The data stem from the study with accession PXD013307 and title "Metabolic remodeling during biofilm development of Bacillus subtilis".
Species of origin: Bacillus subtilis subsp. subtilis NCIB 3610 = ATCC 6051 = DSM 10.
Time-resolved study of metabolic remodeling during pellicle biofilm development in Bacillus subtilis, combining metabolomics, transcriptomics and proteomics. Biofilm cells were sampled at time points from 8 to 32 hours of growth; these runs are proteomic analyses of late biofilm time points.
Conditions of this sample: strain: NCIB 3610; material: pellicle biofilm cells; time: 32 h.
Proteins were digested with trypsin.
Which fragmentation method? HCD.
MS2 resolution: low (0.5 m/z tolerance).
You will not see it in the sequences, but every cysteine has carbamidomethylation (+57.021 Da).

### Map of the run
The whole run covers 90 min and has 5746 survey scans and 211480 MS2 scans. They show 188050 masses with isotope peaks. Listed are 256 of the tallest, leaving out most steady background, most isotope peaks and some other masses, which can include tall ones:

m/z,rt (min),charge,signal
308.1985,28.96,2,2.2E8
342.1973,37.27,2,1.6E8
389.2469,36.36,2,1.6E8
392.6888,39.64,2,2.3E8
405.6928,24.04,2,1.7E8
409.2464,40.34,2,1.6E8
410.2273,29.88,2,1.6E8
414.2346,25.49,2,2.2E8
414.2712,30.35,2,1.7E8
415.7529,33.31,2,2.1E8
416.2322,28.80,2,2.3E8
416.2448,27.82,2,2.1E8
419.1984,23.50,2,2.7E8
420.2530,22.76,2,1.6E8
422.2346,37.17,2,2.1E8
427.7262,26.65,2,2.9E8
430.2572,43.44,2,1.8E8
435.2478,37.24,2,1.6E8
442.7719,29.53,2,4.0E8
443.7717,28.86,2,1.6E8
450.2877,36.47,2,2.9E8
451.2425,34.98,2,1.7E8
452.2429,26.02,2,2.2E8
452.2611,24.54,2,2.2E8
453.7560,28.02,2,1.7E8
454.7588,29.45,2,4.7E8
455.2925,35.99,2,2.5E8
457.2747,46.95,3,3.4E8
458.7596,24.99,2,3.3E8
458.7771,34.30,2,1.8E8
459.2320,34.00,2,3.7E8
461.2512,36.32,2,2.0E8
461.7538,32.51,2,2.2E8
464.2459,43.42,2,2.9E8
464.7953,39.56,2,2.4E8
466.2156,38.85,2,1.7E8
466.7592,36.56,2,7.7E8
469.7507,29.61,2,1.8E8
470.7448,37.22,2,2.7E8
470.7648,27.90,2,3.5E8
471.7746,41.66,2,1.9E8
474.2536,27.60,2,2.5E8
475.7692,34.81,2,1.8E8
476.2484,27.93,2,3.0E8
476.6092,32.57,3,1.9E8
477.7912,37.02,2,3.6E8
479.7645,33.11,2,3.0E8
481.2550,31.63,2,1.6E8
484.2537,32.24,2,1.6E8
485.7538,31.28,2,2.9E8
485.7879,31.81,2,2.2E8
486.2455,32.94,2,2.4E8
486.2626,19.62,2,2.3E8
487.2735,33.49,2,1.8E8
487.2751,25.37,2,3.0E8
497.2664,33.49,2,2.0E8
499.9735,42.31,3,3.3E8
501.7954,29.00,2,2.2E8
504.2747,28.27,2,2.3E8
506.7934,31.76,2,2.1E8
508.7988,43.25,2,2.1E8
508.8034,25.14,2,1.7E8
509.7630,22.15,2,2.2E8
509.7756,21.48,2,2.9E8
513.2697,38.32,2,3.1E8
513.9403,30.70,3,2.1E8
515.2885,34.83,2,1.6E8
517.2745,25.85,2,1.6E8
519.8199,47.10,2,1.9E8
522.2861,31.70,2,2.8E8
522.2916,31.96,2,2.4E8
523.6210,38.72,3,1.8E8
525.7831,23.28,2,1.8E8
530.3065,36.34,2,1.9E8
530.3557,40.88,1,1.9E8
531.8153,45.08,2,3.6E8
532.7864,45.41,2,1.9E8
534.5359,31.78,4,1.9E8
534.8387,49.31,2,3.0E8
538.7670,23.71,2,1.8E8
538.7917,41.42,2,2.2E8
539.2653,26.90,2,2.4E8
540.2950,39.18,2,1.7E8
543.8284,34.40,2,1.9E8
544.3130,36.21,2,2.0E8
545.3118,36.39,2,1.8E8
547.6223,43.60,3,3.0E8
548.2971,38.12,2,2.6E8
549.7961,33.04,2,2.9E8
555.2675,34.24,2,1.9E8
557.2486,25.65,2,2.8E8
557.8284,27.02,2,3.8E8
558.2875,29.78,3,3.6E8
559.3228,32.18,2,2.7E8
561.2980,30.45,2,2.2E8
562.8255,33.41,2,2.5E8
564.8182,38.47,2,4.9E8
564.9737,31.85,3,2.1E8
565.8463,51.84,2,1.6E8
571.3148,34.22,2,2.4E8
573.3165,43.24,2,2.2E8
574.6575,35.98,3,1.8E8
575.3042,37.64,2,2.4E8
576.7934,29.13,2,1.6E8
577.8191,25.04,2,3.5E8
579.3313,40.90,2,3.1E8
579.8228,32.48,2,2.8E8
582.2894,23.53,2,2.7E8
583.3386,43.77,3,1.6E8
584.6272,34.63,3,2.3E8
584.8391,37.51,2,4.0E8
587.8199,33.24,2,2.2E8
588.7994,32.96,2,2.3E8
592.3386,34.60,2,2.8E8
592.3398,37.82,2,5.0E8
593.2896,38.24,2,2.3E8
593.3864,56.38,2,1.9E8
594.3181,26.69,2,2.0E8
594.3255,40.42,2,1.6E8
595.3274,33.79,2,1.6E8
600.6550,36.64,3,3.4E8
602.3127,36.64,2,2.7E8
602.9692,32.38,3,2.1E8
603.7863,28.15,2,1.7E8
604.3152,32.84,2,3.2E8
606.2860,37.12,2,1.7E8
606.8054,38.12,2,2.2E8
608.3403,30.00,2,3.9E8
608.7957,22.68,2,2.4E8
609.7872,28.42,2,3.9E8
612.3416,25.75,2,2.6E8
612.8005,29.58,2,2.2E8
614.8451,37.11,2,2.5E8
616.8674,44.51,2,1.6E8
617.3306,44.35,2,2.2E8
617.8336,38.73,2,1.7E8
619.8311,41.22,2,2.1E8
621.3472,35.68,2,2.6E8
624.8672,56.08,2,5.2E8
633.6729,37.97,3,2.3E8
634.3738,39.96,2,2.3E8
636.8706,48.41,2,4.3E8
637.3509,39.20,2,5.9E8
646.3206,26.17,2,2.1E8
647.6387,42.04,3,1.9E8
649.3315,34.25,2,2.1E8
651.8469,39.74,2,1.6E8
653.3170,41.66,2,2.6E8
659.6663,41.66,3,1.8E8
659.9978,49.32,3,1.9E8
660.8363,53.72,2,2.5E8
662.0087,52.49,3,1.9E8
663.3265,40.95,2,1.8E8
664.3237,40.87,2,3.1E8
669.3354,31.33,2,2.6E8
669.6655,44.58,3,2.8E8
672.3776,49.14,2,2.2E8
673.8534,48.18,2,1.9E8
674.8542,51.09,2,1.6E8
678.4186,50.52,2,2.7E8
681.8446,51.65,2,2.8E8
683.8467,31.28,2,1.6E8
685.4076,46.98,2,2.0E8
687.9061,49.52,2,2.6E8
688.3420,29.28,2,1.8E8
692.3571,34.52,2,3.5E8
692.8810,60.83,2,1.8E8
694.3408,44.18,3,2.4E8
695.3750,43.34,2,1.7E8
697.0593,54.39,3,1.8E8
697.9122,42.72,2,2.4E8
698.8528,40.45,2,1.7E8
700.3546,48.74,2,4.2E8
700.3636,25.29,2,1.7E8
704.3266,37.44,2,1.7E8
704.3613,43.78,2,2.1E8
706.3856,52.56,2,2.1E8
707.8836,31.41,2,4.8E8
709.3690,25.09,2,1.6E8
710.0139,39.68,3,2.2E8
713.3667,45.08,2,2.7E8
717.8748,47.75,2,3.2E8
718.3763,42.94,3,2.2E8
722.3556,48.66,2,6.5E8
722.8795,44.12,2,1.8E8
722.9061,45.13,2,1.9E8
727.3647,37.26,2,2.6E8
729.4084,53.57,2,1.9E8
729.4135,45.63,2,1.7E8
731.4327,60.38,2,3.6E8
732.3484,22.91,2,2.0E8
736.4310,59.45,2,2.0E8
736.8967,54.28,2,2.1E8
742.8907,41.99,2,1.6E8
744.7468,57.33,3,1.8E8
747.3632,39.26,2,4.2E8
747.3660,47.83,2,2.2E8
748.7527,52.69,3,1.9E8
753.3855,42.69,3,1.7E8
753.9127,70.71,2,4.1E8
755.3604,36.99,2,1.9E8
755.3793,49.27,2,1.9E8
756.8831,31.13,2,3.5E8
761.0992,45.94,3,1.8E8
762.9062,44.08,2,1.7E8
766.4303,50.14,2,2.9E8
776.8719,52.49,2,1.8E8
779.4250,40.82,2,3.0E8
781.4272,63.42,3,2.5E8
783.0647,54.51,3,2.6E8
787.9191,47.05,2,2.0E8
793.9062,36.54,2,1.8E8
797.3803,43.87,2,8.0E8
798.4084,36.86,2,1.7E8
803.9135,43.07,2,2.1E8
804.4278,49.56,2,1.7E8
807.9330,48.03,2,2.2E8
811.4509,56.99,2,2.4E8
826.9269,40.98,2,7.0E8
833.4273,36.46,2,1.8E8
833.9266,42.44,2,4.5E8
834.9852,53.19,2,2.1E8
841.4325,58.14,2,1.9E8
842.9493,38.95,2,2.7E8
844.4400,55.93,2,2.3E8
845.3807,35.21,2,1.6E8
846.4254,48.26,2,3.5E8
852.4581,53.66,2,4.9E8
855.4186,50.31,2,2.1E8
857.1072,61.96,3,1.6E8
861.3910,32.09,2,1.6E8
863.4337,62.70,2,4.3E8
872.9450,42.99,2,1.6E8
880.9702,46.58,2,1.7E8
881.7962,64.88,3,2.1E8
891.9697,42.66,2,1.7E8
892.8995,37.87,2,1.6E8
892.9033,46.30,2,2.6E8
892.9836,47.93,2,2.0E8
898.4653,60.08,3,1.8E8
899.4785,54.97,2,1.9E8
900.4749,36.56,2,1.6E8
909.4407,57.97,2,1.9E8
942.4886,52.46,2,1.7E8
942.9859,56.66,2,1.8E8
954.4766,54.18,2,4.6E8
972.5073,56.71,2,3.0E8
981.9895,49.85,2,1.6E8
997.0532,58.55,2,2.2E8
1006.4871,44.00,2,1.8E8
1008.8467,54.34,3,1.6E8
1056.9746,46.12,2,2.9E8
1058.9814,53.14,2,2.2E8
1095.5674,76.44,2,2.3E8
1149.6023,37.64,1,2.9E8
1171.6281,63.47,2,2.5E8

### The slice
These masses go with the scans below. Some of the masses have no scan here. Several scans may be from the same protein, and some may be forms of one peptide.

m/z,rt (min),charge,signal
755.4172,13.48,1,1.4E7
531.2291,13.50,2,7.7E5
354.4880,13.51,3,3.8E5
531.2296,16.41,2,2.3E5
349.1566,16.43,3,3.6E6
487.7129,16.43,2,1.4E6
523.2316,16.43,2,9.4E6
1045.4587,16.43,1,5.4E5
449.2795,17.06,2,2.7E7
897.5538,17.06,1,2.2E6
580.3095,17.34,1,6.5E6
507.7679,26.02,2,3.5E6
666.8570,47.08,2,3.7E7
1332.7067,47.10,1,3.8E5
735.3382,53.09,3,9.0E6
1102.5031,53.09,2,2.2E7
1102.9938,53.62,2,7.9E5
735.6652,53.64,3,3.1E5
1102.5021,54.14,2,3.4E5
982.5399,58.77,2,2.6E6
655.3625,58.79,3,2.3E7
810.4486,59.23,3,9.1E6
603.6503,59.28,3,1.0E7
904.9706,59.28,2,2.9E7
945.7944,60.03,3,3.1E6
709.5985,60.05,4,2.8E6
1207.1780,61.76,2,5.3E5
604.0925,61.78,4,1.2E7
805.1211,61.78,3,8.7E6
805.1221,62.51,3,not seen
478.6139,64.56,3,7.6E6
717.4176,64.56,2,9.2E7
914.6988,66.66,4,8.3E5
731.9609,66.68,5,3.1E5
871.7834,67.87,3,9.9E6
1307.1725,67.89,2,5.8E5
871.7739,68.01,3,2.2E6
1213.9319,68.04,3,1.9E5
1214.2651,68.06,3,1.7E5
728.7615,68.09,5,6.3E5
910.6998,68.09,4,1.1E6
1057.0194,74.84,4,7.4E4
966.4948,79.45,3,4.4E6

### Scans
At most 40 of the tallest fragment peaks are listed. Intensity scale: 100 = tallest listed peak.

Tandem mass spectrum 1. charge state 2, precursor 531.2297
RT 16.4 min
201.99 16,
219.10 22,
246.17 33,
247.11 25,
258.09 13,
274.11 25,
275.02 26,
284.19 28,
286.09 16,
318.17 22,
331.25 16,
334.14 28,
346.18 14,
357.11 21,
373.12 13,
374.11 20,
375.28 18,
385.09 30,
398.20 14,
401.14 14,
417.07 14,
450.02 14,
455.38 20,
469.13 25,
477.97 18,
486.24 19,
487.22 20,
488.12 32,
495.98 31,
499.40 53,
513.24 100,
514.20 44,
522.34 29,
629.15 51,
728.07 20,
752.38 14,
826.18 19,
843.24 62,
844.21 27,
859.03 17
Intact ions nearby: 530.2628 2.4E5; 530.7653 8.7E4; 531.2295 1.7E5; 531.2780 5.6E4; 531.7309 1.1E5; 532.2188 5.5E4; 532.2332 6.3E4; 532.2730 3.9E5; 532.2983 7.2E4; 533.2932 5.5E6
Peak labels:
y2	284.19
y3	398.20
y4	469.13
y5	629.15
y6	728.07
y7	843.24
y8(2+)	495.98
b2	219.10
b3	334.14
p-H2O(2+)	522.34
y7 M+1	844.21
Interpretation: AM[Oxidation]DVCANHK - very strong
Protein: Uncharacterized protein YfmG (yfmG, O34722)

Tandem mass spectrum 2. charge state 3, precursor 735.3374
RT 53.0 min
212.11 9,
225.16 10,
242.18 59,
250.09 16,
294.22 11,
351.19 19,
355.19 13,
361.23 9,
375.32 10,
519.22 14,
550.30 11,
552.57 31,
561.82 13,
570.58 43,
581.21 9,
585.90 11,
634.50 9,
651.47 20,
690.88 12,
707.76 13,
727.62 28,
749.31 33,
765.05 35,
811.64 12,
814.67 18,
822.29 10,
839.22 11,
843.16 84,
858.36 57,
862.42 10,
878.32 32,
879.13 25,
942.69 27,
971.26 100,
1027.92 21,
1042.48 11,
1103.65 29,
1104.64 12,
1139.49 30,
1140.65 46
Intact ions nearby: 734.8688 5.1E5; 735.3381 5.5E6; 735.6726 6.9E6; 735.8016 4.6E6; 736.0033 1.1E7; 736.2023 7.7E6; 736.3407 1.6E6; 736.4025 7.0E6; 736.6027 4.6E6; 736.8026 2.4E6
Peak labels:
y4	552.57
y6	814.67
y8	1042.48
y9(2+)	570.58
b5-NH3	651.47
a7	811.64
Interpretation: NYFDQNGILPNNFDFEEK - strong
Protein: Uncharacterized protein YfmG (yfmG, O34722)

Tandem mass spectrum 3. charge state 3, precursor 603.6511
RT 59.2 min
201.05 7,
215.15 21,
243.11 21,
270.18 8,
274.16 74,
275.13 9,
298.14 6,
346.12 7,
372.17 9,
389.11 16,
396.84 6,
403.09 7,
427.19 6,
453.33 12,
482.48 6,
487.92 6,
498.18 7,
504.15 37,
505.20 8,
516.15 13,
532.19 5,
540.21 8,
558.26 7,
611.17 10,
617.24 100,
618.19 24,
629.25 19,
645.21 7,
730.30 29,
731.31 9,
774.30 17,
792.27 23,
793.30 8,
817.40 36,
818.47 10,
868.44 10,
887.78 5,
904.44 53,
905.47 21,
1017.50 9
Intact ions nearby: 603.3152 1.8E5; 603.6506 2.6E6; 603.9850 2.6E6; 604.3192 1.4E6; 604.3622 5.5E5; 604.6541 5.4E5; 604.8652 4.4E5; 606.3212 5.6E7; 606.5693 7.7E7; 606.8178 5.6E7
Peak labels:
y2	274.16
y3	389.11
y4	504.15
y5	617.24
y6	730.30
y7	817.40
y8	904.44
y9	1017.50
b2	243.11
b3	372.17
b5	558.26
b6	629.25
b7	792.27
b8(2+)	453.33
b6-H2O	611.17
b7-H2O	774.30
b9-H2O(2+)	487.92
a2	215.15
y4 M+1	505.20
y5 M+1	618.19
y6 M+1	731.31
b7 M+1	793.30
y7 M+1	818.47
Interpretation: IEESVAYLSSIIDDVR - very strong
Protein: Uncharacterized protein YfmG (yfmG, O34722)

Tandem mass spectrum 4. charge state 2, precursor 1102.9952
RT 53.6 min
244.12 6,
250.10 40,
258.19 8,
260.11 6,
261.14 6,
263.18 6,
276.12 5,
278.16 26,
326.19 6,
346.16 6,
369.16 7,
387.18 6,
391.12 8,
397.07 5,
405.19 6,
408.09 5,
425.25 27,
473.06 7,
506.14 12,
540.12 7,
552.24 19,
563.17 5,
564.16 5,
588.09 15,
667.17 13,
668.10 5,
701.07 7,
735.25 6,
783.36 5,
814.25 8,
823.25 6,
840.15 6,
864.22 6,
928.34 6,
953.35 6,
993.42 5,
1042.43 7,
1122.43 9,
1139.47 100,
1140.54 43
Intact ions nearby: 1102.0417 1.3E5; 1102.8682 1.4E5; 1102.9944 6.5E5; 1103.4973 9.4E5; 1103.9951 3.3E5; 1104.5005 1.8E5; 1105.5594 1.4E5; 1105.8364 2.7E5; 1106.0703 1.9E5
Relative to scan 2, the neutral mass is about 0.99 Da heavier. Recurring here: scan 2's y4, y6 and y8.
Peak labels:
y2	276.12
y3	405.19
y4	552.24
y5	667.17
y6	814.25
y7	928.34
y8	1042.43
y9	1139.47
b2	278.16
b3	425.25
b4	540.12
b6	783.36
b7	840.15
b8	953.35
y2-H2O	258.19
y3-H2O	387.18
y9-NH3	1122.43
b2-H2O	260.11
b2-NH3	261.14
b3-NH3	408.09
b7-NH3	823.25
a2	250.10
a3	397.07
y9 M+1	1140.54
Interpretation: NYFDQN[Deamidated]GILPNNFDFEEK - strong
Protein: Uncharacterized protein YfmG (yfmG, O34722)

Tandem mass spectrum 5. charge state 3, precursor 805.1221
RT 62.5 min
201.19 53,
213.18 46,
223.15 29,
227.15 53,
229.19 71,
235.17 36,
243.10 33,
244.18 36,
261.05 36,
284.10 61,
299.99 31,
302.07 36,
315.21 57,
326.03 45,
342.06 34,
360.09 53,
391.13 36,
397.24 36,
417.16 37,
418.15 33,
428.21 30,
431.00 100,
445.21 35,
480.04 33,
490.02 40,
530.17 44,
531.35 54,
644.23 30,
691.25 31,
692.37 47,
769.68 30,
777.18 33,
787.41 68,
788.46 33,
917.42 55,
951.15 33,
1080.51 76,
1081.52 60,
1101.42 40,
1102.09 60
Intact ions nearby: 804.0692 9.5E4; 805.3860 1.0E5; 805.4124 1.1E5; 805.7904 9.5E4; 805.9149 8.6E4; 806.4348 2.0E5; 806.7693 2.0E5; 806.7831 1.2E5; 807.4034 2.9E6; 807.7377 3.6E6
Peak labels:
y3	391.13
y4	490.02
y19(2+)	1101.42
b2	213.18
b3	299.99
b8(2+)	428.21
b10(2+)	530.17
b12(2+)	644.23
b14(2+)	777.18
Interpretation: VLSTLLDIFGVEKHEELVMLK - strong
Protein: Uncharacterized protein YfmG (yfmG, O34722)

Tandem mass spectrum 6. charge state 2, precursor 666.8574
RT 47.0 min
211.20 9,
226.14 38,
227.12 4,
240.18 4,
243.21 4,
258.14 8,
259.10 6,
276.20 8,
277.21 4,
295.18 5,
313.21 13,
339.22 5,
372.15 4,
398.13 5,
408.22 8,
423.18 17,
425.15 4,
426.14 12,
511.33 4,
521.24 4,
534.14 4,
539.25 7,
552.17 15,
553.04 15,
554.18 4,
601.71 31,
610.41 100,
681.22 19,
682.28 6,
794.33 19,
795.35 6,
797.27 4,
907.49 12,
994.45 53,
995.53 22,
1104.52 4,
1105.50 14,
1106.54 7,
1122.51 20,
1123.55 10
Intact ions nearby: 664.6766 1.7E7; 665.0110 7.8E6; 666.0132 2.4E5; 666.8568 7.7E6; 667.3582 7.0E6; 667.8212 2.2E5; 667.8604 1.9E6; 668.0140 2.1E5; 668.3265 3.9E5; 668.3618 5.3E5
Peak labels:
y2	276.20
y3	423.18
y4	552.17
y5	681.22
y6	794.33
y7	907.49
y8	994.45
y9	1122.51
y10(2+)	610.41
b2	211.20
b3	339.22
b4	426.14
b5	539.25
y2-H2O	258.14
y4-H2O	534.14
y9-H2O	1104.52
y9-NH3	1105.50
b4-H2O	408.22
b5-H2O	521.24
a5	511.33
y5 M+1	682.28
y6 M+1	795.35
y8 M+1	995.53
y9-NH3 M+1	1106.54
y9 M+1	1123.55
Interpretation: IPQSLIEEFEK - very strong
Protein: Uncharacterized protein YfmG (yfmG, O34722)

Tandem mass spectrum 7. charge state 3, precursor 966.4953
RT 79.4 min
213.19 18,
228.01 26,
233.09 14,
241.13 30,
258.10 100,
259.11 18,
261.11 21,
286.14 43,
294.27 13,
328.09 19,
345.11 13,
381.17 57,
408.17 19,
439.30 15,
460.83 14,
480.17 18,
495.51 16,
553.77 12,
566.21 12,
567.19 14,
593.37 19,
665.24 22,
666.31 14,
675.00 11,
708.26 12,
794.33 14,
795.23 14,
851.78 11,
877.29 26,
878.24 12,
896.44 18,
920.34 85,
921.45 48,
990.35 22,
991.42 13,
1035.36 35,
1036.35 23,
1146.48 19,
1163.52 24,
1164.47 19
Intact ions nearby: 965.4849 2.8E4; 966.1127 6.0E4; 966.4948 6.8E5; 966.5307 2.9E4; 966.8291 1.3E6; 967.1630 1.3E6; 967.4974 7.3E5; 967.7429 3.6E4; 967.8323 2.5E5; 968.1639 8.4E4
Peak labels:
y2	294.27
y3	381.17
y4	480.17
y4(2+)	241.13
y5	593.37
y6	708.26
y8	920.34
y8(2+)	460.83
y9	1035.36
y10	1163.52
b2	286.14
y10-NH3	1146.48
a2	258.10
y8 M+1	921.45
y9 M+1	1036.35
y10 M+1	1164.47
Interpretation: WVPYFSAVETIINLTQDPDDLVSFK - strong
Protein: Uncharacterized protein YfmG (yfmG, O34722)

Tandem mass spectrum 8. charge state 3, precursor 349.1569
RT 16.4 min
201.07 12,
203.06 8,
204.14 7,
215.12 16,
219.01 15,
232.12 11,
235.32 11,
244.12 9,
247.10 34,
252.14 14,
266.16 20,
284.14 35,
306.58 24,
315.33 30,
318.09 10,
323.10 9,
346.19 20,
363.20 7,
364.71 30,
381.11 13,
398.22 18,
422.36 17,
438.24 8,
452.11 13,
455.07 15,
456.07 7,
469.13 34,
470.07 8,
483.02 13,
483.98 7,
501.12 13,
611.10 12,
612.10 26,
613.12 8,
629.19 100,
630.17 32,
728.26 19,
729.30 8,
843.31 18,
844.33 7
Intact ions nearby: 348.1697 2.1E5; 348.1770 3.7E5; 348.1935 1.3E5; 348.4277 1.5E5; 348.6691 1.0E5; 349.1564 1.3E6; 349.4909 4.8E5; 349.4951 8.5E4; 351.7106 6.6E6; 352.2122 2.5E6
Compared with scan 1, this peptide measures about 16.00 Da lighter. The peaks in common include scan 1's y2, y3, y4, y5, y6 and y7. Moved by the same mass: scan 1's b2 to 203.06, b3 to 318.09.
Peak labels:
y2	284.14
y3	398.22
y4	469.13
y4(2+)	235.32
y5	629.19
y5(2+)	315.33
y6	728.26
y6(2+)	364.71
y7	843.31
y7(2+)	422.36
b2	203.06
b3	318.09
y2-H2O	266.16
y3-NH3	381.11
y4-NH3	452.11
y4 M+1	470.07
y5 M+1	630.17
y6 M+1	729.30
y7 M+1	844.33
Interpretation: AMDVCANHK - very strong
Protein: Uncharacterized protein YfmG (yfmG, O34722)

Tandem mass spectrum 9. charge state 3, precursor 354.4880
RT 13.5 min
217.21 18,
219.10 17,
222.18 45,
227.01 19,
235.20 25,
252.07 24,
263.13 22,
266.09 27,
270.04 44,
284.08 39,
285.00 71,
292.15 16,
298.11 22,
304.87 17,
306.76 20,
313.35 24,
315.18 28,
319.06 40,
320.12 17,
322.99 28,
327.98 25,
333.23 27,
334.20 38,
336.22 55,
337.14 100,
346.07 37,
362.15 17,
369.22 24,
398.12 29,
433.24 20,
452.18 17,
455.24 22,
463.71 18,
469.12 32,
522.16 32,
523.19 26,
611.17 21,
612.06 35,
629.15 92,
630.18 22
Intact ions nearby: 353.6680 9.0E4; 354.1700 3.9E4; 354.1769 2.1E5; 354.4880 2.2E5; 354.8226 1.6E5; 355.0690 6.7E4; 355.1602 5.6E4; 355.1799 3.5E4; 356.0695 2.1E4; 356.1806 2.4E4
Same neutral mass as scan 1, in a different charge state, but 3 min earlier. Shared peaks include scan 1's y2, y3, y4 and y5.
Peak labels:
y2	284.08
y3	398.12
y4	469.12
y4(2+)	235.20
y5	629.15
y5(2+)	315.18
b4(2+)	217.21
y2-H2O	266.09
y4-NH3	452.18
y5 M+1	630.18
Interpretation: AM[Oxidation]DVCANHK - very strong
Protein: Uncharacterized protein YfmG (yfmG, O34722)

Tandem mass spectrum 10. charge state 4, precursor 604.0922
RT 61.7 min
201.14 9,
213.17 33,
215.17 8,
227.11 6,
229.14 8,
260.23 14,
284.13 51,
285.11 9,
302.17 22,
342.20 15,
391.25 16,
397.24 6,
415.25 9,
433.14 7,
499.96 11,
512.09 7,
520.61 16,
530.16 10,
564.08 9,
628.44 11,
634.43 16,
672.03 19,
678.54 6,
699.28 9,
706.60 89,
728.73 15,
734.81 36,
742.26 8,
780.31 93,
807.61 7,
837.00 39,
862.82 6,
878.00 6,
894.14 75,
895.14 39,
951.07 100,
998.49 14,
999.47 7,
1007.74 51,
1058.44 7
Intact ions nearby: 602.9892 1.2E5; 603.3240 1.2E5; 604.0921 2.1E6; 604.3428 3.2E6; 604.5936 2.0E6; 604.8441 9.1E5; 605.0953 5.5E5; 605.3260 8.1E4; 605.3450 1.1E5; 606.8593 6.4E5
The same neutral mass as scan 5, in a different charge state. Recurring here: scan 5's b2, b10(2+) and y3.
Peak labels:
y2	260.23
y3	391.25
y5(2+)	302.17
y8	998.49
y8(2+)	499.96
y9(2+)	564.08
y10(2+)	628.44
y12(2+)	706.60
y13(2+)	780.31
y13(3+)	520.61
y15(2+)	894.14
y16(3+)	634.43
y17(3+)	672.03
y19(3+)	734.81
b2	213.17
b4(2+)	201.14
b7	742.26
b10(2+)	530.16
y8 M+1	999.47
Interpretation: VLSTLLDIFGVEKHEELVMLK - very strong
Protein: Uncharacterized protein YfmG (yfmG, O34722)

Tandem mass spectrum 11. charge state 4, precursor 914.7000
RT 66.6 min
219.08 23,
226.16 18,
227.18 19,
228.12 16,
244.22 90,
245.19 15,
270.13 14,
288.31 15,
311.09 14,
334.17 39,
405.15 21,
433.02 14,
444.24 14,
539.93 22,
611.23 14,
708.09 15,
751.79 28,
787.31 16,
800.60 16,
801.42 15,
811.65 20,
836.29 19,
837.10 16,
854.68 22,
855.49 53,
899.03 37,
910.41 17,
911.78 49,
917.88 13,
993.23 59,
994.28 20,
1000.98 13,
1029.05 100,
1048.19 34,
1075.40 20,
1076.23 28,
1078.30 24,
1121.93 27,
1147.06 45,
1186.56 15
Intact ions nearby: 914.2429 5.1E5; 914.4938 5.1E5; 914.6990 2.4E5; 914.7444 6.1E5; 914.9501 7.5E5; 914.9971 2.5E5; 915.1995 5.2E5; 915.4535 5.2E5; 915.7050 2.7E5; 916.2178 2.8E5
Peak labels:
y2	244.22
y9(2+)	539.93
y14(2+)	811.65
y16(2+)	911.78
y17(2+)	993.23
y19(2+)	1078.30
y20(2+)	1121.93
y21(2+)	1186.56
y28(3+)	1075.40
y30(3+)	1147.06
b2	219.08
b3	334.17
b4	433.02
b13(2+)	751.79
b15(2+)	836.29
b16(2+)	917.88
y2-H2O	226.16
y2-NH3	227.18
a4	405.15
b12(2+) or b19(3+)	708.09
p-H2O(4+)	910.41
Interpretation: AM[Oxidation]DVCANHKIEESVAYLSSIIDDVRESISYPK - strong
Protein: Uncharacterized protein YfmG (yfmG, O34722)

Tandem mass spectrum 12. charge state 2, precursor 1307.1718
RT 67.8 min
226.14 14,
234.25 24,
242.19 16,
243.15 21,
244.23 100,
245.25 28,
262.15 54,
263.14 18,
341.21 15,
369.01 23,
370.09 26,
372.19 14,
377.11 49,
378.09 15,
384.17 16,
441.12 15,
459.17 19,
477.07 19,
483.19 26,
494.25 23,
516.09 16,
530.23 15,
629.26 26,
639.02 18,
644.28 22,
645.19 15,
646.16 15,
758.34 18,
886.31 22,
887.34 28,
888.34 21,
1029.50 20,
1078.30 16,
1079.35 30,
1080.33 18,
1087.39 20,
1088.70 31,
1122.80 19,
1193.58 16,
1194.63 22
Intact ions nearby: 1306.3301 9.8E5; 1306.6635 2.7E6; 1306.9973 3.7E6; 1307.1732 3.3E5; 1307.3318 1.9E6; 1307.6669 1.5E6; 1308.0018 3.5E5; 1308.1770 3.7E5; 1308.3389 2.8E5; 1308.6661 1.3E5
Against scan 3, this peptide measures about 804.40 Da heavier. Shared peaks include scan 3's b2, b3 and b6. Moved by the same mass: that scan's y3 to 1193.58 (y10 here).
Peak labels:
y2	244.23
y4	494.25
y10	1193.58
y19(2+)	1078.30
b2	243.15
b3	372.19
b4	459.17
b6	629.26
b10	1079.35
y2-H2O	226.14
b4-H2O	441.12
b8-H2O	887.34
a5	530.23
b10 M+1	1080.33
Interpretation: IEESVAYLSSIIDDVRESISYPK - strong
Protein: Uncharacterized protein YfmG (yfmG, O34722)

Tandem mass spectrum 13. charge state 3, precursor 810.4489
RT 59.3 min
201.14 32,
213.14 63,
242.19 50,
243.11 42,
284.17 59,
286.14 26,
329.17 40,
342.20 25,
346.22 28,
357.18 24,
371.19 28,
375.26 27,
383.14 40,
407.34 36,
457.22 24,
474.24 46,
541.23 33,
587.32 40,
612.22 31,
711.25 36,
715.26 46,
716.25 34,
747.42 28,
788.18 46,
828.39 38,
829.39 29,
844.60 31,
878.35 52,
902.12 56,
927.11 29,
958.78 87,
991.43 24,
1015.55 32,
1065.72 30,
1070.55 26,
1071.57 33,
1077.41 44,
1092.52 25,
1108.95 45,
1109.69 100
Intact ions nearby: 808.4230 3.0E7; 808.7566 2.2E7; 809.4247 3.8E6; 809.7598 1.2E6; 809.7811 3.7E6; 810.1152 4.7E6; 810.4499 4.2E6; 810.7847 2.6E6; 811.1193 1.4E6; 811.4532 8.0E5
Against scan 5, the neutral mass is about 15.98 Da heavier. The peaks in common include scan 5's b2. Shifted by that mass, divided by the ion's charge: scan 5's y3 to 407.34, y19(2+) to 1108.95.
Peak labels:
y3	407.34
y13(2+)	788.18
y14(2+)	844.60
y15(2+)	902.12
y16(2+)	958.78
y17(2+)	1015.55
y18(2+)	1065.72
y19(2+)	1108.95
b2	213.14
y2-H2O	242.19
Interpretation: VLSTLLDIFGVEKHEELVM[Oxidation]LK - strong
Protein: Uncharacterized protein YfmG (yfmG, O34722)

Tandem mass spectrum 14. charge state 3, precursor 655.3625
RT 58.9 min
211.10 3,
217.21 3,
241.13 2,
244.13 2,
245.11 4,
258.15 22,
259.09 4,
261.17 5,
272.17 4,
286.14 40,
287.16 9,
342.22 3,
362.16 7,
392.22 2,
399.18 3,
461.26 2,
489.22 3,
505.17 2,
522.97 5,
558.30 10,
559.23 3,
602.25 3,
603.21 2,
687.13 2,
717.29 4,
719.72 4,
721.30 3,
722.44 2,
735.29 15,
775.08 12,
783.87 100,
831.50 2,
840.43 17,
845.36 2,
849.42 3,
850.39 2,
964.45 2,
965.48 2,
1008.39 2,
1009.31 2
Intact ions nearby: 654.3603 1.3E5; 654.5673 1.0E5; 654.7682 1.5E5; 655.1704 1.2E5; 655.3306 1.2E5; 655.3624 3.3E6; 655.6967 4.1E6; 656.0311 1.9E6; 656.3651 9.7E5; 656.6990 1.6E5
Peak labels:
y2	261.17
y3	362.16
y4	461.26
y5	558.30
y6	721.30
y7	849.42
y8	964.45
y12(2+)	735.29
y13(2+)	783.87
y14(2+)	840.43
b2	286.14
b3	399.18
y13-NH3(2+)	775.08
a2	258.15
y5 M+1	559.23
y7 M+1	850.39
Interpretation: VWLPPFFIDKYPVTNK - very strong
Protein: Uncharacterized protein YfmG (yfmG, O34722)

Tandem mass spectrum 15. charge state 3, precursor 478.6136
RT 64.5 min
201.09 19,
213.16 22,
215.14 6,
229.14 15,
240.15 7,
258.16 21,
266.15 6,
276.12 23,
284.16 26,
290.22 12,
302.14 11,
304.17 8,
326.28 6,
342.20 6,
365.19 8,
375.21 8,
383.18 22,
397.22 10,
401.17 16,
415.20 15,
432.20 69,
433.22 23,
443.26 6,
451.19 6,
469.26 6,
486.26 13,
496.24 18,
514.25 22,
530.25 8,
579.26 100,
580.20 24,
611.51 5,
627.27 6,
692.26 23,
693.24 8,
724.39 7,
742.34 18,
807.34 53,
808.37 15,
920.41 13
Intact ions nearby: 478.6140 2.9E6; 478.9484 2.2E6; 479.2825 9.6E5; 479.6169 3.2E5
Relative to scan 10, the neutral mass is about 979.52 Da lighter. The peaks in common include scan 10's b2, b4(2+), b7 and b10(2+). Moved by the same mass, divided by the ion's charge: that scan's y13(2+) to 290.22 (y5(2+) here).
Peak labels:
y2	276.12
y3	375.21
y4	432.20
y5	579.26
y5(2+)	290.22
y6	692.26
y7	807.34
y8	920.41
y11(2+)	611.51
b2	213.16
b4	401.17
b4(2+)	201.09
b5	514.25
b6	627.27
b7	742.34
b10(2+)	530.25
y4-NH3	415.20
b4-H2O	383.18
b5-H2O	496.24
b7-H2O	724.39
a5	486.26
y2-H2O or b5(2+)	258.16
y4 M+1	433.22
y5 M+1	580.20
y6 M+1	693.24
y7 M+1	808.37
Interpretation: VLSTLLDIFGVEK - very strong
Protein: Uncharacterized protein YfmG (yfmG, O34722)

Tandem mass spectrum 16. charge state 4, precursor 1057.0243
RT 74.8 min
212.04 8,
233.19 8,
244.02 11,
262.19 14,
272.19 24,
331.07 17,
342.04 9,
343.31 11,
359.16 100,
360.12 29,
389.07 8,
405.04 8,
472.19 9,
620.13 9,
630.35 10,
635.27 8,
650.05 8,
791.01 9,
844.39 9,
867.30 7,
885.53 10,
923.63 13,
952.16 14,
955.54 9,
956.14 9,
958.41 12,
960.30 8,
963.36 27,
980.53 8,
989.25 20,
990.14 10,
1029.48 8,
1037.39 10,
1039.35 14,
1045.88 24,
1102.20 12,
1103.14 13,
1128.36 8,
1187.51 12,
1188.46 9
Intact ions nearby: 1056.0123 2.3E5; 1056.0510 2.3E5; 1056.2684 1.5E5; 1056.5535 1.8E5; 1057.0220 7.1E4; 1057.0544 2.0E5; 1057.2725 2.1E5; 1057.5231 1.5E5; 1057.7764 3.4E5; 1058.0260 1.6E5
Peak labels:
y2	262.19
y3	359.16
y4	472.19
y7	844.39
y8	958.41
y10	1128.36
y17(2+)	955.54
b16(2+)	923.63
b17(2+)	989.25
b18(2+)	1045.88
b19(2+)	1102.20
y2-H2O	244.02
y3-NH3	342.04
b6-NH3	635.27
a9	1029.48
y3 M+1	360.12
Interpretation: IPQSLIEEFEKTEEDGMILIPGGFFEFGLNENEIPDK - strong
Protein: Uncharacterized protein YfmG (yfmG, O34722)

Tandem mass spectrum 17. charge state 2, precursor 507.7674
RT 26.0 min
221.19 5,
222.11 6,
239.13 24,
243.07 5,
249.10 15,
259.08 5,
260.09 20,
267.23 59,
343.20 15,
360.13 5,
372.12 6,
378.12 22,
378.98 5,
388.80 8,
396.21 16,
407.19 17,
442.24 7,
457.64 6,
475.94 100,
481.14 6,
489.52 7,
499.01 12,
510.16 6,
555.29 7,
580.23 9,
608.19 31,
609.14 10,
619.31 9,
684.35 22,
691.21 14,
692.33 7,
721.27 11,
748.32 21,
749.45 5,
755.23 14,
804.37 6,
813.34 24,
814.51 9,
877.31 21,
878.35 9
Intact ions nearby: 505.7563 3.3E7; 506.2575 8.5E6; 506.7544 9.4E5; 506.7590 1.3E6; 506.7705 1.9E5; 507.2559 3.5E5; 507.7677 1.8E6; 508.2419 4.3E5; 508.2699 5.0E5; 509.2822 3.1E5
Peak labels:
y2	260.09
y3	407.19
y5	619.31
y6	748.32
y7	877.31
b2	267.23
b5	608.19
b6	755.23
y2-NH3	243.07
b2-H2O	249.10
a2	239.13
a4	481.14
a5	580.23
b3-H2O or b6(2+)	378.12
b5 M+1	609.14
y6 M+1	749.45
y7 M+1	878.35
Interpretation: HEELVM[Oxidation]LK - very strong
Protein: Uncharacterized protein YfmG (yfmG, O34722)

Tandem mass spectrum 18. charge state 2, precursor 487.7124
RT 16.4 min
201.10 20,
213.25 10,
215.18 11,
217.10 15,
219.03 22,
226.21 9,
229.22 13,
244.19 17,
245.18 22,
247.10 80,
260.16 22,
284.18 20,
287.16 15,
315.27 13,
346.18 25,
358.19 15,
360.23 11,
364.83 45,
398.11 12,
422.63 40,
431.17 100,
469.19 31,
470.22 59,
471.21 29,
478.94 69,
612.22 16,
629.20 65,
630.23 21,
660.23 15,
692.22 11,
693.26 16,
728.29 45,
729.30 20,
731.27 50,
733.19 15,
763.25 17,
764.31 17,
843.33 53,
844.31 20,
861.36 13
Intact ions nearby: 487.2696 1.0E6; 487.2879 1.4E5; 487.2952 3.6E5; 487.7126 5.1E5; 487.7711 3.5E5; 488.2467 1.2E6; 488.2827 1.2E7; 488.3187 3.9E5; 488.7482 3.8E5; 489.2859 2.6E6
Compared with scan 8, the neutral mass is about 71.04 Da lighter. The two peak together, so the shorter may have broken off the longer in the ion source. Shared peaks include scan 8's y3, y4, y5, y5(2+), y6, y6(2+), y7 and y7(2+). Moved by the same mass: that scan's b3 to 247.10 (b2 here).
Peak labels:
y2	284.18
y3	398.11
y4	469.19
y5	629.20
y5(2+)	315.27
y6	728.29
y6(2+)	364.83
y7	843.33
y7(2+)	422.63
b2	247.10
b3	346.18
y5-NH3	612.22
a2	219.03
p-H2O(2+)	478.94
y5 M+1	630.23
y6 M+1	729.30
y7 M+1	844.31
Interpretation: MDVCANHK - very strong
Protein: Uncharacterized protein YfmG (yfmG, O34722)

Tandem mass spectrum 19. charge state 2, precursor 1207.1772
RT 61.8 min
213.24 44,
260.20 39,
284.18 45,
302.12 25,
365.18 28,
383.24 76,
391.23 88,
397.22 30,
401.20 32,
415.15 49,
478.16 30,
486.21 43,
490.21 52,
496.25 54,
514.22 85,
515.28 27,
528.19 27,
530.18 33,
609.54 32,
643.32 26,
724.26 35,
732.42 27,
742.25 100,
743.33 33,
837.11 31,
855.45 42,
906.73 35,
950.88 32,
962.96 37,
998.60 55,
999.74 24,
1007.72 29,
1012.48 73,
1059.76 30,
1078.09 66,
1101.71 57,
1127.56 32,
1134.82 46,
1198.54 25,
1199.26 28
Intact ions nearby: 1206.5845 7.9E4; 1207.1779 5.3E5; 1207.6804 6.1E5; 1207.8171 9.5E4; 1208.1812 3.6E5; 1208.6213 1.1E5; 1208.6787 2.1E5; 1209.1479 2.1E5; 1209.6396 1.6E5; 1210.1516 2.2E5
The same neutral mass as scan 10, at another charge and at about the same time. Shared peaks include that scan's b2, b7, y2, y3 and y8.
Peak labels:
y2	260.20
y3	391.23
y4	490.21
y6	732.42
y8	998.60
b2	213.24
b4	401.20
b5	514.22
b7	742.25
b8	855.45
b10	1059.76
b4-H2O	383.24
b5-H2O	496.25
b5 M+1	515.28
b7 M+1	743.33
y8 M+1	999.74
Interpretation: VLSTLLDIFGVEKHEELVMLK - very strong
Protein: Uncharacterized protein YfmG (yfmG, O34722)

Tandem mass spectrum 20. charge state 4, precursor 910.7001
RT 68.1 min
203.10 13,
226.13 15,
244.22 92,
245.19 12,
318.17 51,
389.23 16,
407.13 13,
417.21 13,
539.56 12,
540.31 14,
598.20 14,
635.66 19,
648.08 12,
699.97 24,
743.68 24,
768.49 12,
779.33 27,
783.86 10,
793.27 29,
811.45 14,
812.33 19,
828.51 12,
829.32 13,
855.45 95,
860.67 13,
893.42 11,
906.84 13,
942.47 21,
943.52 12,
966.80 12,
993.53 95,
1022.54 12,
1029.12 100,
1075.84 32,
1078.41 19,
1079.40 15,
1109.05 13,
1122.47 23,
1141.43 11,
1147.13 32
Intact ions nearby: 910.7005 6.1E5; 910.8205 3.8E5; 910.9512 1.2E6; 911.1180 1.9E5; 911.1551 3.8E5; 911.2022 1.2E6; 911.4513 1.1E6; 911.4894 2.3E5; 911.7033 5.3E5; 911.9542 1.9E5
Against scan 11, this peptide measures about 16.00 Da lighter. The peaks in common include that scan's y2 and y14(2+). Moved by the same mass, divided by the ion's charge: scan 11's b2 to 203.10, b3 to 318.17, b4 to 417.21, b13(2+) to 743.68.
Peak labels:
y2	244.22
y3	407.13
y14(2+)	811.45
b2	203.10
b3	318.17
b4	417.21
b6	648.08
b11(2+)	635.66
b12(2+)	699.97
b13(2+)	743.68
b14(2+)	793.27
b17(2+)	966.80
y2-H2O	226.13
b10-H2O	1122.47
y3-H2O or a4	389.23
y19(2+) or y9	1078.41
Interpretation: AMDVCANHKIEESVAYLSSIIDDVRESISYPK - strong
Protein: Uncharacterized protein YfmG (yfmG, O34722)

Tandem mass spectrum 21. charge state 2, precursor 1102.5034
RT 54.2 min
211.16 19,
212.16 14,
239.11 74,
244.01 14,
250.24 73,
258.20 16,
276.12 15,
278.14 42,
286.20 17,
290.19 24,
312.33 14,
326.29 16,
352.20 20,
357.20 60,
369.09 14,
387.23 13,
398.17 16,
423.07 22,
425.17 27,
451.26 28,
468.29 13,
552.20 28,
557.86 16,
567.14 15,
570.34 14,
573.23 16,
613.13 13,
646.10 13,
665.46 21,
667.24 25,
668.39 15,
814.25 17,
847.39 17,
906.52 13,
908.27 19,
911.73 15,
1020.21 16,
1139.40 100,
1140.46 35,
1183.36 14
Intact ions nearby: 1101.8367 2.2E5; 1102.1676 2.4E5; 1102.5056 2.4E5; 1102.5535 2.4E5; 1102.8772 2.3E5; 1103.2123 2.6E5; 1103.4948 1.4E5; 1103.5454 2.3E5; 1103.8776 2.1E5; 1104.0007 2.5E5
The same neutral mass as scan 2, in a different charge state. The peaks in common include scan 2's y4, y6 and y9(2+).
Peak labels:
y2	276.12
y4	552.20
y5	667.24
y6	814.25
y9	1139.40
y9(2+)	570.34
b2	278.14
b3	425.17
y3-H2O	387.23
a2	250.24
y9 M+1	1140.46
Interpretation: NYFDQNGILPNNFDFEEK - strong
Protein: Uncharacterized protein YfmG (yfmG, O34722)

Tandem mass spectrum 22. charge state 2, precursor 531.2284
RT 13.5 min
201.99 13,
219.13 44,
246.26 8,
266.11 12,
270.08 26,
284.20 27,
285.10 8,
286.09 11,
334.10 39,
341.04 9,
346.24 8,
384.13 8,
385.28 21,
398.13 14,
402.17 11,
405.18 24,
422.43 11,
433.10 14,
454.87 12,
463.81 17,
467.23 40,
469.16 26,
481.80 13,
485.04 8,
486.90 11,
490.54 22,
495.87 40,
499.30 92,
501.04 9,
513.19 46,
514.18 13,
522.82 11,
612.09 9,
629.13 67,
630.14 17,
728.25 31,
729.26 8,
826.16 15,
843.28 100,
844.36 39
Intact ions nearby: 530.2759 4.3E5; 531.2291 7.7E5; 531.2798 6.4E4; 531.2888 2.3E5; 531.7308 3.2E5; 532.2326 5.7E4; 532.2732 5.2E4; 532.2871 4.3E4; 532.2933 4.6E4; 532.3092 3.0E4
The same neutral mass as scan 9, at another charge and at about the same time. Recurring here: that scan's y2, y3, y4 and y5.
Peak labels:
y2	284.20
y3	398.13
y4	469.16
y5	629.13
y6	728.25
y7	843.28
y8(2+)	495.87
b2	219.13
b3	334.10
b4	433.10
y2-H2O	266.11
y5 M+1	630.14
y6 M+1	729.26
y7 M+1	844.36
Interpretation: AM[Oxidation]DVCANHK - very strong
Protein: Uncharacterized protein YfmG (yfmG, O34722)

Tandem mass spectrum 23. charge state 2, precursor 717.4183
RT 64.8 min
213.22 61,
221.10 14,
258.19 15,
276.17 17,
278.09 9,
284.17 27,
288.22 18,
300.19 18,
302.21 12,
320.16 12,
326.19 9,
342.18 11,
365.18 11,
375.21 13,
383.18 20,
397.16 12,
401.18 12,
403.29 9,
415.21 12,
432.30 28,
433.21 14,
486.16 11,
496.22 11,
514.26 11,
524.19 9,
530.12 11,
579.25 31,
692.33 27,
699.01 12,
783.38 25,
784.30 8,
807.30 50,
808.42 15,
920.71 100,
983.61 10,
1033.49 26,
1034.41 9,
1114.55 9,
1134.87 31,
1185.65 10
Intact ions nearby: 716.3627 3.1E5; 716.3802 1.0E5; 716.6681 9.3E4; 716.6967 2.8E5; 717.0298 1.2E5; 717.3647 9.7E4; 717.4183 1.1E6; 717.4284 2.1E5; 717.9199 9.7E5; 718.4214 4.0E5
Same neutral mass as scan 15, in a different charge state and at about the same time. Recurring here: that scan's b5, y2, y3, y4, y5, y6, y7 and y8.
Peak labels:
y2	276.17
y3	375.21
y4	432.30
y5	579.25
y6	692.33
y7	807.30
y8	920.71
y9	1033.49
y10	1134.87
b2	213.22
b3	300.19
b4	401.18
b5	514.26
y2-H2O	258.19
y4-NH3	415.21
b4-H2O	383.18
b5-H2O	496.22
y7 M+1	808.42
y9 M+1	1034.41
Interpretation: VLSTLLDIFGVEK - very strong
Protein: Uncharacterized protein YfmG (yfmG, O34722)

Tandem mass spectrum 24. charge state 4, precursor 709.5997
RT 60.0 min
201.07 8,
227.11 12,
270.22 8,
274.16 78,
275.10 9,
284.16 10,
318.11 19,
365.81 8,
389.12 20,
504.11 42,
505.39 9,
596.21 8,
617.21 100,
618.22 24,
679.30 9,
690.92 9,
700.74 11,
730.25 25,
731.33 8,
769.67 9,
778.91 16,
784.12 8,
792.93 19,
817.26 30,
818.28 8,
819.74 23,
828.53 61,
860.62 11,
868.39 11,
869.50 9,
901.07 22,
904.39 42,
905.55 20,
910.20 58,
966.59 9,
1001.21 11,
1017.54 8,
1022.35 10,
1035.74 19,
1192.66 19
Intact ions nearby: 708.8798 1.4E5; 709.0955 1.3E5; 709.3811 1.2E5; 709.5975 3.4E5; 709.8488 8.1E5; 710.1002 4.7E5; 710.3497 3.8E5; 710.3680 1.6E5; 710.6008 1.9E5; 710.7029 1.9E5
Compared with scan 20, this peptide measures about 804.40 Da lighter. Recurring here: that scan's b3, b14(2+) and b17(2+).
Peak labels:
y2	274.16
y3	389.12
y4	504.11
y5	617.21
y6	730.25
y6(2+)	365.81
y7	817.26
y8	904.39
y9	1017.54
b3	318.11
b14(2+)	792.93
b15(2+)	828.53
b16(2+)	910.20
b17(2+)	966.59
b12-H2O(2+)	690.92
b16-H2O(2+)	901.07
y14(2+) or b14-H2O(2+)	784.12
b15-NH3(2+) or b15-H2O(2+)	819.74
y5 M+1	618.22
y6 M+1	731.33
y7 M+1	818.28
y8 M+1	905.55
Interpretation: AMDVCANHKIEESVAYLSSIIDDVR - very strong
Protein: Uncharacterized protein YfmG (yfmG, O34722)

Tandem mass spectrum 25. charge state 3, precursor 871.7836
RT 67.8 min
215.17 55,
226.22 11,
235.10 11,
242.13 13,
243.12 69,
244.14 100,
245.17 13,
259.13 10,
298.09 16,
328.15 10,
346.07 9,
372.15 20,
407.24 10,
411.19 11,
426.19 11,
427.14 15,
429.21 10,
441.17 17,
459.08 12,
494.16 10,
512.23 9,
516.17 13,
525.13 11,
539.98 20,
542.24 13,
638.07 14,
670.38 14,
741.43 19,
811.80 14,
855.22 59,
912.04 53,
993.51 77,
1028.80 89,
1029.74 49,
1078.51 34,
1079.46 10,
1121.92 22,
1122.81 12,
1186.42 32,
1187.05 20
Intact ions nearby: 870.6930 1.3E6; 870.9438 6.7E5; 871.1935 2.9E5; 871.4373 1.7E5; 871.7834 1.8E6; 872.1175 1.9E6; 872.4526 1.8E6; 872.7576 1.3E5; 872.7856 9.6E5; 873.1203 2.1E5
The same neutral mass as scan 12, at another charge and at about the same time. The peaks in common include scan 12's b2, b3, b4, y2 and y4.
Peak labels:
y2	244.14
y3	407.24
y4	494.16
y9	1078.51
y9(2+)	539.98
y14(2+)	811.80
y15(2+)	855.22
y17(2+)	993.51
y18(2+)	1028.80
y20(2+)	1121.92
y21(2+)	1186.42
b2	243.12
b3	372.15
b4	459.08
y2-H2O	226.22
b4-H2O	441.17
a2	215.17
Interpretation: IEESVAYLSSIIDDVRESISYPK - very strong
Protein: Uncharacterized protein YfmG (yfmG, O34722)

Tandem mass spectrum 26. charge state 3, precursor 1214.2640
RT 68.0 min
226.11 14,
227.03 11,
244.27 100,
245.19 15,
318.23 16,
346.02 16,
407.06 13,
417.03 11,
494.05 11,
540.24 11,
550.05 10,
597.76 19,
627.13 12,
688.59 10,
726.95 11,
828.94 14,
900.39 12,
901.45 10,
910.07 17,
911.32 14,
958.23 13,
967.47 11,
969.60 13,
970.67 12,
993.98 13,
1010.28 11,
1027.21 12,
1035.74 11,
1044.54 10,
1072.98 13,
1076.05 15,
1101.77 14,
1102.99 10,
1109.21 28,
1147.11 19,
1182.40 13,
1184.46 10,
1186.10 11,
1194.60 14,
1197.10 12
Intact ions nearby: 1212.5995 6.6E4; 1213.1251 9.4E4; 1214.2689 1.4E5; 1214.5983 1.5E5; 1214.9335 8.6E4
Peak labels:
y2	244.27
y3	407.06
y4	494.05
y21(2+)	1186.10
b3	318.23
b4	417.03
b16(2+)	910.07
y2-H2O	226.11
b19-H2O(2+)	1044.54
b18(2+) or b9-NH3	1010.28
Interpretation: AMDVCANHKIEESVAYLSSIIDDVRESISYPK via the M+1 peak - moderate; alternatively AMDVCAN[Deamidated]HKIEESVAYLSSIIDDVRESISYPK - very weak
The 1 Da shift has two readings: isotope or deamidation.
Protein: Uncharacterized protein YfmG (yfmG, O34722)

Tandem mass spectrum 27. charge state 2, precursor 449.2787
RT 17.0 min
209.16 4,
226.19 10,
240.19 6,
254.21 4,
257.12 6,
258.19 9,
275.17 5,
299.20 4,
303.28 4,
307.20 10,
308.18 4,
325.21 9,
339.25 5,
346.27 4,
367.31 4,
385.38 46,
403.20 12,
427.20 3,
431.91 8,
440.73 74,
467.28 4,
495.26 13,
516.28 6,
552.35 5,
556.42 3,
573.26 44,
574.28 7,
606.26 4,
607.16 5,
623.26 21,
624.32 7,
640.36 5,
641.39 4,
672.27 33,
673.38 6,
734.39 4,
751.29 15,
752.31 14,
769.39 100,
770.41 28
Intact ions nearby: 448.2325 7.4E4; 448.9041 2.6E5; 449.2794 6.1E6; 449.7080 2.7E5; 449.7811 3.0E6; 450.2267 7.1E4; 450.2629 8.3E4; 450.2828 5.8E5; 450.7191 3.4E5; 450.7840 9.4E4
Peak labels:
y2	275.17
y3	346.27
y4	403.20
y5	516.28
y6	573.26
y7	672.27
y8	769.39
y8(2+)	385.38
b2	226.19
b3	325.21
b5	495.26
b6	552.35
b7	623.26
b8	751.29
y2-H2O	257.12
y2-NH3	258.19
b2-NH3	209.16
b3-H2O	307.20
b7-NH3	606.26
b8-NH3	734.39
a5	467.28
y6 M+1	574.28
b7 M+1	624.32
y7 M+1	673.38
y8 M+1	770.41
Interpretation: KPVGLGAQK - very strong
Protein: Uncharacterized protein YfmG (yfmG, O34722)

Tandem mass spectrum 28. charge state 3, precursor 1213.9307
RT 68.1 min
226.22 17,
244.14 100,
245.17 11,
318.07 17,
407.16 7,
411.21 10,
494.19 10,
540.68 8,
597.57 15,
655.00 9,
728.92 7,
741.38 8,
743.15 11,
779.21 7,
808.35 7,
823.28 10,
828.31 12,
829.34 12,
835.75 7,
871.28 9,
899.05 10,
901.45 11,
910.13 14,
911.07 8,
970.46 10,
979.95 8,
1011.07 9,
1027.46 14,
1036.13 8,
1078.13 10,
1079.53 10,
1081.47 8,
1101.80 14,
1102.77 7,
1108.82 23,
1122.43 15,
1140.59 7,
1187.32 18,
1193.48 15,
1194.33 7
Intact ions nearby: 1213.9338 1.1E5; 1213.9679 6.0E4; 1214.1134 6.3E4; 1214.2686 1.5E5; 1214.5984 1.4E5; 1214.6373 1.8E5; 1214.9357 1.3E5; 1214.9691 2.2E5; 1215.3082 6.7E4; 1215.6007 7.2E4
Same neutral mass as scan 20, at another charge and at about the same time. The peaks in common include that scan's b3, y2 and y3.
Peak labels:
y2	244.14
y3	407.16
y4	494.19
y7	823.28
y10	1193.48
y10(2+)	597.57
y11(2+)	655.00
y19(2+)	1078.13
b3	318.07
b8	899.05
b9	1027.46
b13(2+)	743.15
b16(2+)	910.13
b10-H2O	1122.43
a8	871.28
b15(2+) or y22-H2O(3+)	828.31
y10 M+1	1194.33
Interpretation: AMDVCANHKIEESVAYLSSIIDDVRESISYPK - strong
Protein: Uncharacterized protein YfmG (yfmG, O34722)

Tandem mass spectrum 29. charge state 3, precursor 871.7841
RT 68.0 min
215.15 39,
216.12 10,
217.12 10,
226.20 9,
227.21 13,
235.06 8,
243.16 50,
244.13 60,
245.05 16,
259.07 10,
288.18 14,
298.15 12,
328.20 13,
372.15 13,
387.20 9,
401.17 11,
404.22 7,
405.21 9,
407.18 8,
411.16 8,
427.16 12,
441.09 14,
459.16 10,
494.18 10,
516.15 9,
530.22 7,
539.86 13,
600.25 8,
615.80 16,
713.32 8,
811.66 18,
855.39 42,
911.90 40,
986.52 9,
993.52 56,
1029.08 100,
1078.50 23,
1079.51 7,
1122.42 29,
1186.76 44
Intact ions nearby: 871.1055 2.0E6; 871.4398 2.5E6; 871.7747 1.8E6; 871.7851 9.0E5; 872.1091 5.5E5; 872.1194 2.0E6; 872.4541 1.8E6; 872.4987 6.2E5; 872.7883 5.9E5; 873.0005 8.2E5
Same neutral mass as scan 12, in a different charge state and at about the same time. The peaks in common include that scan's b2, b3, b4, y2 and y4.
Peak labels:
y2	244.13
y3	407.18
y4	494.18
y9	1078.50
y9(2+)	539.86
y14(2+)	811.66
y15(2+)	855.39
y16(2+)	911.90
b2	243.16
b3	372.15
b4	459.16
y2-H2O	226.20
y2-NH3	227.21
b4-H2O	441.09
a2	215.15
a5	530.22
Interpretation: IEESVAYLSSIIDDVRESISYPK - very strong
Protein: Uncharacterized protein YfmG (yfmG, O34722)

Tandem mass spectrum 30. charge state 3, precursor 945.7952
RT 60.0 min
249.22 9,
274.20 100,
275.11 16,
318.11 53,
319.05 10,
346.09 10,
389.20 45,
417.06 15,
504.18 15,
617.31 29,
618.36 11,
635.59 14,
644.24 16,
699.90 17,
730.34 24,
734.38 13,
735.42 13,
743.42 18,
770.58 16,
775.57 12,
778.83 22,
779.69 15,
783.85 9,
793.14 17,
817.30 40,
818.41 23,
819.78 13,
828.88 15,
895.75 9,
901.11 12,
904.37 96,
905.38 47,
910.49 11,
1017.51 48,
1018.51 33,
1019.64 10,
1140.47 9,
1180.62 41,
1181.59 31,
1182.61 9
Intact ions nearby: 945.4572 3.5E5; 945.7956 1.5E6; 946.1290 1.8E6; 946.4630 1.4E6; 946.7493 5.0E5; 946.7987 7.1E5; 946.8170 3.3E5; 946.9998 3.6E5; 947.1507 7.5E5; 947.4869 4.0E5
The same neutral mass as scan 24, in a different charge state and at about the same time. Shared peaks include that scan's y2, y3, y4, y5, y6, y7, y8 and y9.
Peak labels:
y2	274.20
y3	389.20
y4	504.18
y5	617.31
y6	730.34
y7	817.30
y8	904.37
y9	1017.51
y10	1180.62
b3	318.11
b4	417.06
b10	1140.47
b11(2+)	635.59
b12(2+)	699.90
b13(2+)	743.42
b14(2+)	793.14
b15(2+)	828.88
y14(2+) or b14-H2O(2+)	783.85
y5 M+1	618.36
y7 M+1	818.41
y8 M+1	905.38
y9 M+1	1018.51
y10 M+1	1181.59
Interpretation: AMDVCANHKIEESVAYLSSIIDDVR - very strong
Protein: Uncharacterized protein YfmG (yfmG, O34722)

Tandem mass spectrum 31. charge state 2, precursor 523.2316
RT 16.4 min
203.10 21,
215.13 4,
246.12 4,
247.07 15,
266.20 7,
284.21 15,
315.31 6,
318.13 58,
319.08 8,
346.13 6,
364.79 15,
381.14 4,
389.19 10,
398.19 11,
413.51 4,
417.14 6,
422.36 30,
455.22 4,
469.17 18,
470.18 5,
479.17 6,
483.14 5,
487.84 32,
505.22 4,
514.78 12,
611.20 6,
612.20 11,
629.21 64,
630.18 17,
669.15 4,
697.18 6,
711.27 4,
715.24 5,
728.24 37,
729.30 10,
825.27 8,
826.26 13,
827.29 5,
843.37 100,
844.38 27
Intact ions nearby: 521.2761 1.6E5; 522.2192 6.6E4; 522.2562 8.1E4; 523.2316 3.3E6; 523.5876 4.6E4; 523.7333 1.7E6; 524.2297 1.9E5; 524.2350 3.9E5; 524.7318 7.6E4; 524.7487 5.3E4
The same neutral mass as scan 8, at another charge and at about the same time. The peaks in common include scan 8's y3, y4, y5, y5(2+), y6, y6(2+), y7 and y7(2+).
Peak labels:
y2	284.21
y3	398.19
y4	469.17
y5	629.21
y5(2+)	315.31
y6	728.24
y6(2+)	364.79
y7	843.37
y7(2+)	422.36
y8(2+)	487.84
b2	203.10
b3	318.13
b4	417.14
y2-H2O	266.20
y3-NH3	381.14
y5-NH3	612.20
y6-NH3	711.27
y7-H2O	825.27
y7-NH3	826.26
a4	389.19
y4 M+1	470.18
y6 M+1	729.30
y7-NH3 M+1	827.29
y7 M+1	844.38
Interpretation: AMDVCANHK - very strong
Protein: Uncharacterized protein YfmG (yfmG, O34722)

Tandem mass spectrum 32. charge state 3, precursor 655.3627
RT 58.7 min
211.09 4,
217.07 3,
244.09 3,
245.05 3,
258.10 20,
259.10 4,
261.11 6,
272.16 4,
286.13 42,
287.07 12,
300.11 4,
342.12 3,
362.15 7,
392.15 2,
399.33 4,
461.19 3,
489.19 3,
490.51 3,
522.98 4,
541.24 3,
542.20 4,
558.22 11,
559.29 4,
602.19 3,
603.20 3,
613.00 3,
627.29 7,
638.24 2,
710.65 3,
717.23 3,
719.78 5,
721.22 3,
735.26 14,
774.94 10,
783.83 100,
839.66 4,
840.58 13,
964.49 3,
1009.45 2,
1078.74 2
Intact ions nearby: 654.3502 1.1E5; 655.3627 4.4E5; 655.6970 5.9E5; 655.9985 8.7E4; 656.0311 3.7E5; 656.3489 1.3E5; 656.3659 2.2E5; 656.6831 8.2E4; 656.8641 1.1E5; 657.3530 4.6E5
Same precursor as scan 14 and at about the same time. Shared peaks include that scan's b3, y2, y3, y4, y6, y8, y12(2+) and y13(2+).
Peak labels:
y2	261.11
y3	362.15
y4	461.19
y6	721.22
y8	964.49
y10(2+)	613.00
y12(2+)	735.26
y13(2+)	783.83
b2	286.13
b3	399.33
y2-NH3	244.09
y5-NH3	541.24
a2	258.10
y5 or b9(2+)	558.22
Interpretation: VWLPPFFIDKYPVTNK - very strong
Protein: Uncharacterized protein YfmG (yfmG, O34722)

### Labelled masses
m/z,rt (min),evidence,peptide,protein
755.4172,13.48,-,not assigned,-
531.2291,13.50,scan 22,AM[Oxidation]DVCANHK,yfmG
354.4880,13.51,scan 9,AM[Oxidation]DVCANHK,yfmG
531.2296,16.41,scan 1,AM[Oxidation]DVCANHK,yfmG
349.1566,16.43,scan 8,AMDVCANHK,yfmG
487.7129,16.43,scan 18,MDVCANHK,yfmG
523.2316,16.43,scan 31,AMDVCANHK,yfmG
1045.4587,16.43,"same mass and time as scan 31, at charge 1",AMDVCANHK,yfmG
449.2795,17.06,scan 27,KPVGLGAQK,yfmG
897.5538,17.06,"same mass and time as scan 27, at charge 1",KPVGLGAQK,yfmG
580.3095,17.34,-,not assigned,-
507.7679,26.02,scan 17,HEELVM[Oxidation]LK,yfmG
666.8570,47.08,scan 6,IPQSLIEEFEK,yfmG
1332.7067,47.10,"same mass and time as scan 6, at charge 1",IPQSLIEEFEK,yfmG
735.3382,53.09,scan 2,NYFDQNGILPNNFDFEEK,yfmG
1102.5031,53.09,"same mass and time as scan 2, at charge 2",NYFDQNGILPNNFDFEEK,yfmG
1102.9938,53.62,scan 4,NYFDQN[Deamidated]GILPNNFDFEEK,yfmG
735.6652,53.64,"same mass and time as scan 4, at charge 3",NYFDQN[Deamidated]GILPNNFDFEEK,yfmG
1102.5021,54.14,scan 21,NYFDQNGILPNNFDFEEK,yfmG
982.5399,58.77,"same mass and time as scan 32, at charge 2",VWLPPFFIDKYPVTNK,yfmG
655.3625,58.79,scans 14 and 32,VWLPPFFIDKYPVTNK,yfmG
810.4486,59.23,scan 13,VLSTLLDIFGVEKHEELVM[Oxidation]LK,yfmG
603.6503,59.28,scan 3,IEESVAYLSSIIDDVR,yfmG
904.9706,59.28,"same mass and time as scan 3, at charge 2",IEESVAYLSSIIDDVR,yfmG
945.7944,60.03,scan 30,AMDVCANHKIEESVAYLSSIIDDVR,yfmG
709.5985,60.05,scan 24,AMDVCANHKIEESVAYLSSIIDDVR,yfmG
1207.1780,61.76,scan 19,VLSTLLDIFGVEKHEELVMLK,yfmG
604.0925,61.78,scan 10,VLSTLLDIFGVEKHEELVMLK,yfmG
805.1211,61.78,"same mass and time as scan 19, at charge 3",VLSTLLDIFGVEKHEELVMLK,yfmG
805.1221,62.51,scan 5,VLSTLLDIFGVEKHEELVMLK,yfmG
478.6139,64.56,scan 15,VLSTLLDIFGVEK,yfmG
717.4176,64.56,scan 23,VLSTLLDIFGVEK,yfmG
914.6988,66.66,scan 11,AM[Oxidation]DVCANHKIEESVAYLSSIIDDVRESISYPK,yfmG
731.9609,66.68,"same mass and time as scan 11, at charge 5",AM[Oxidation]DVCANHKIEESVAYLSSIIDDVRESISYPK,yfmG
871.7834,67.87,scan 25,IEESVAYLSSIIDDVRESISYPK,yfmG
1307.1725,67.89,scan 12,IEESVAYLSSIIDDVRESISYPK,yfmG
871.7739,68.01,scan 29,IEESVAYLSSIIDDVRESISYPK,yfmG
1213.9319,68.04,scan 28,AMDVCANHKIEESVAYLSSIIDDVRESISYPK,yfmG
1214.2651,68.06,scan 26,AMDVCANHKIEESVAYLSSIIDDVRESISYPK via the M+1 peak (uncertain),yfmG
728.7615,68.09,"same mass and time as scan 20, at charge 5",AMDVCANHKIEESVAYLSSIIDDVRESISYPK,yfmG
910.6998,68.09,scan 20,AMDVCANHKIEESVAYLSSIIDDVRESISYPK,yfmG
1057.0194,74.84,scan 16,IPQSLIEEFEKTEEDGMILIPGGFFEFGLNENEIPDK,yfmG
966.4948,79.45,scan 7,WVPYFSAVETIINLTQDPDDLVSFK,yfmG

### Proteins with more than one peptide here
- Scans 1, 2, 3, 4, 5, 6, 7, 8, 9, 10, 11, 12, 13, 14, 15, 16, 17, 18, 19, 20, 21, 22, 23, 24, 25, 26, 27, 28, 29, 30, 31 and 32: 15 peptides of Uncharacterized protein YfmG (yfmG, O34722). These scans cover residues 84-225 and 238-253 of its 487 residues.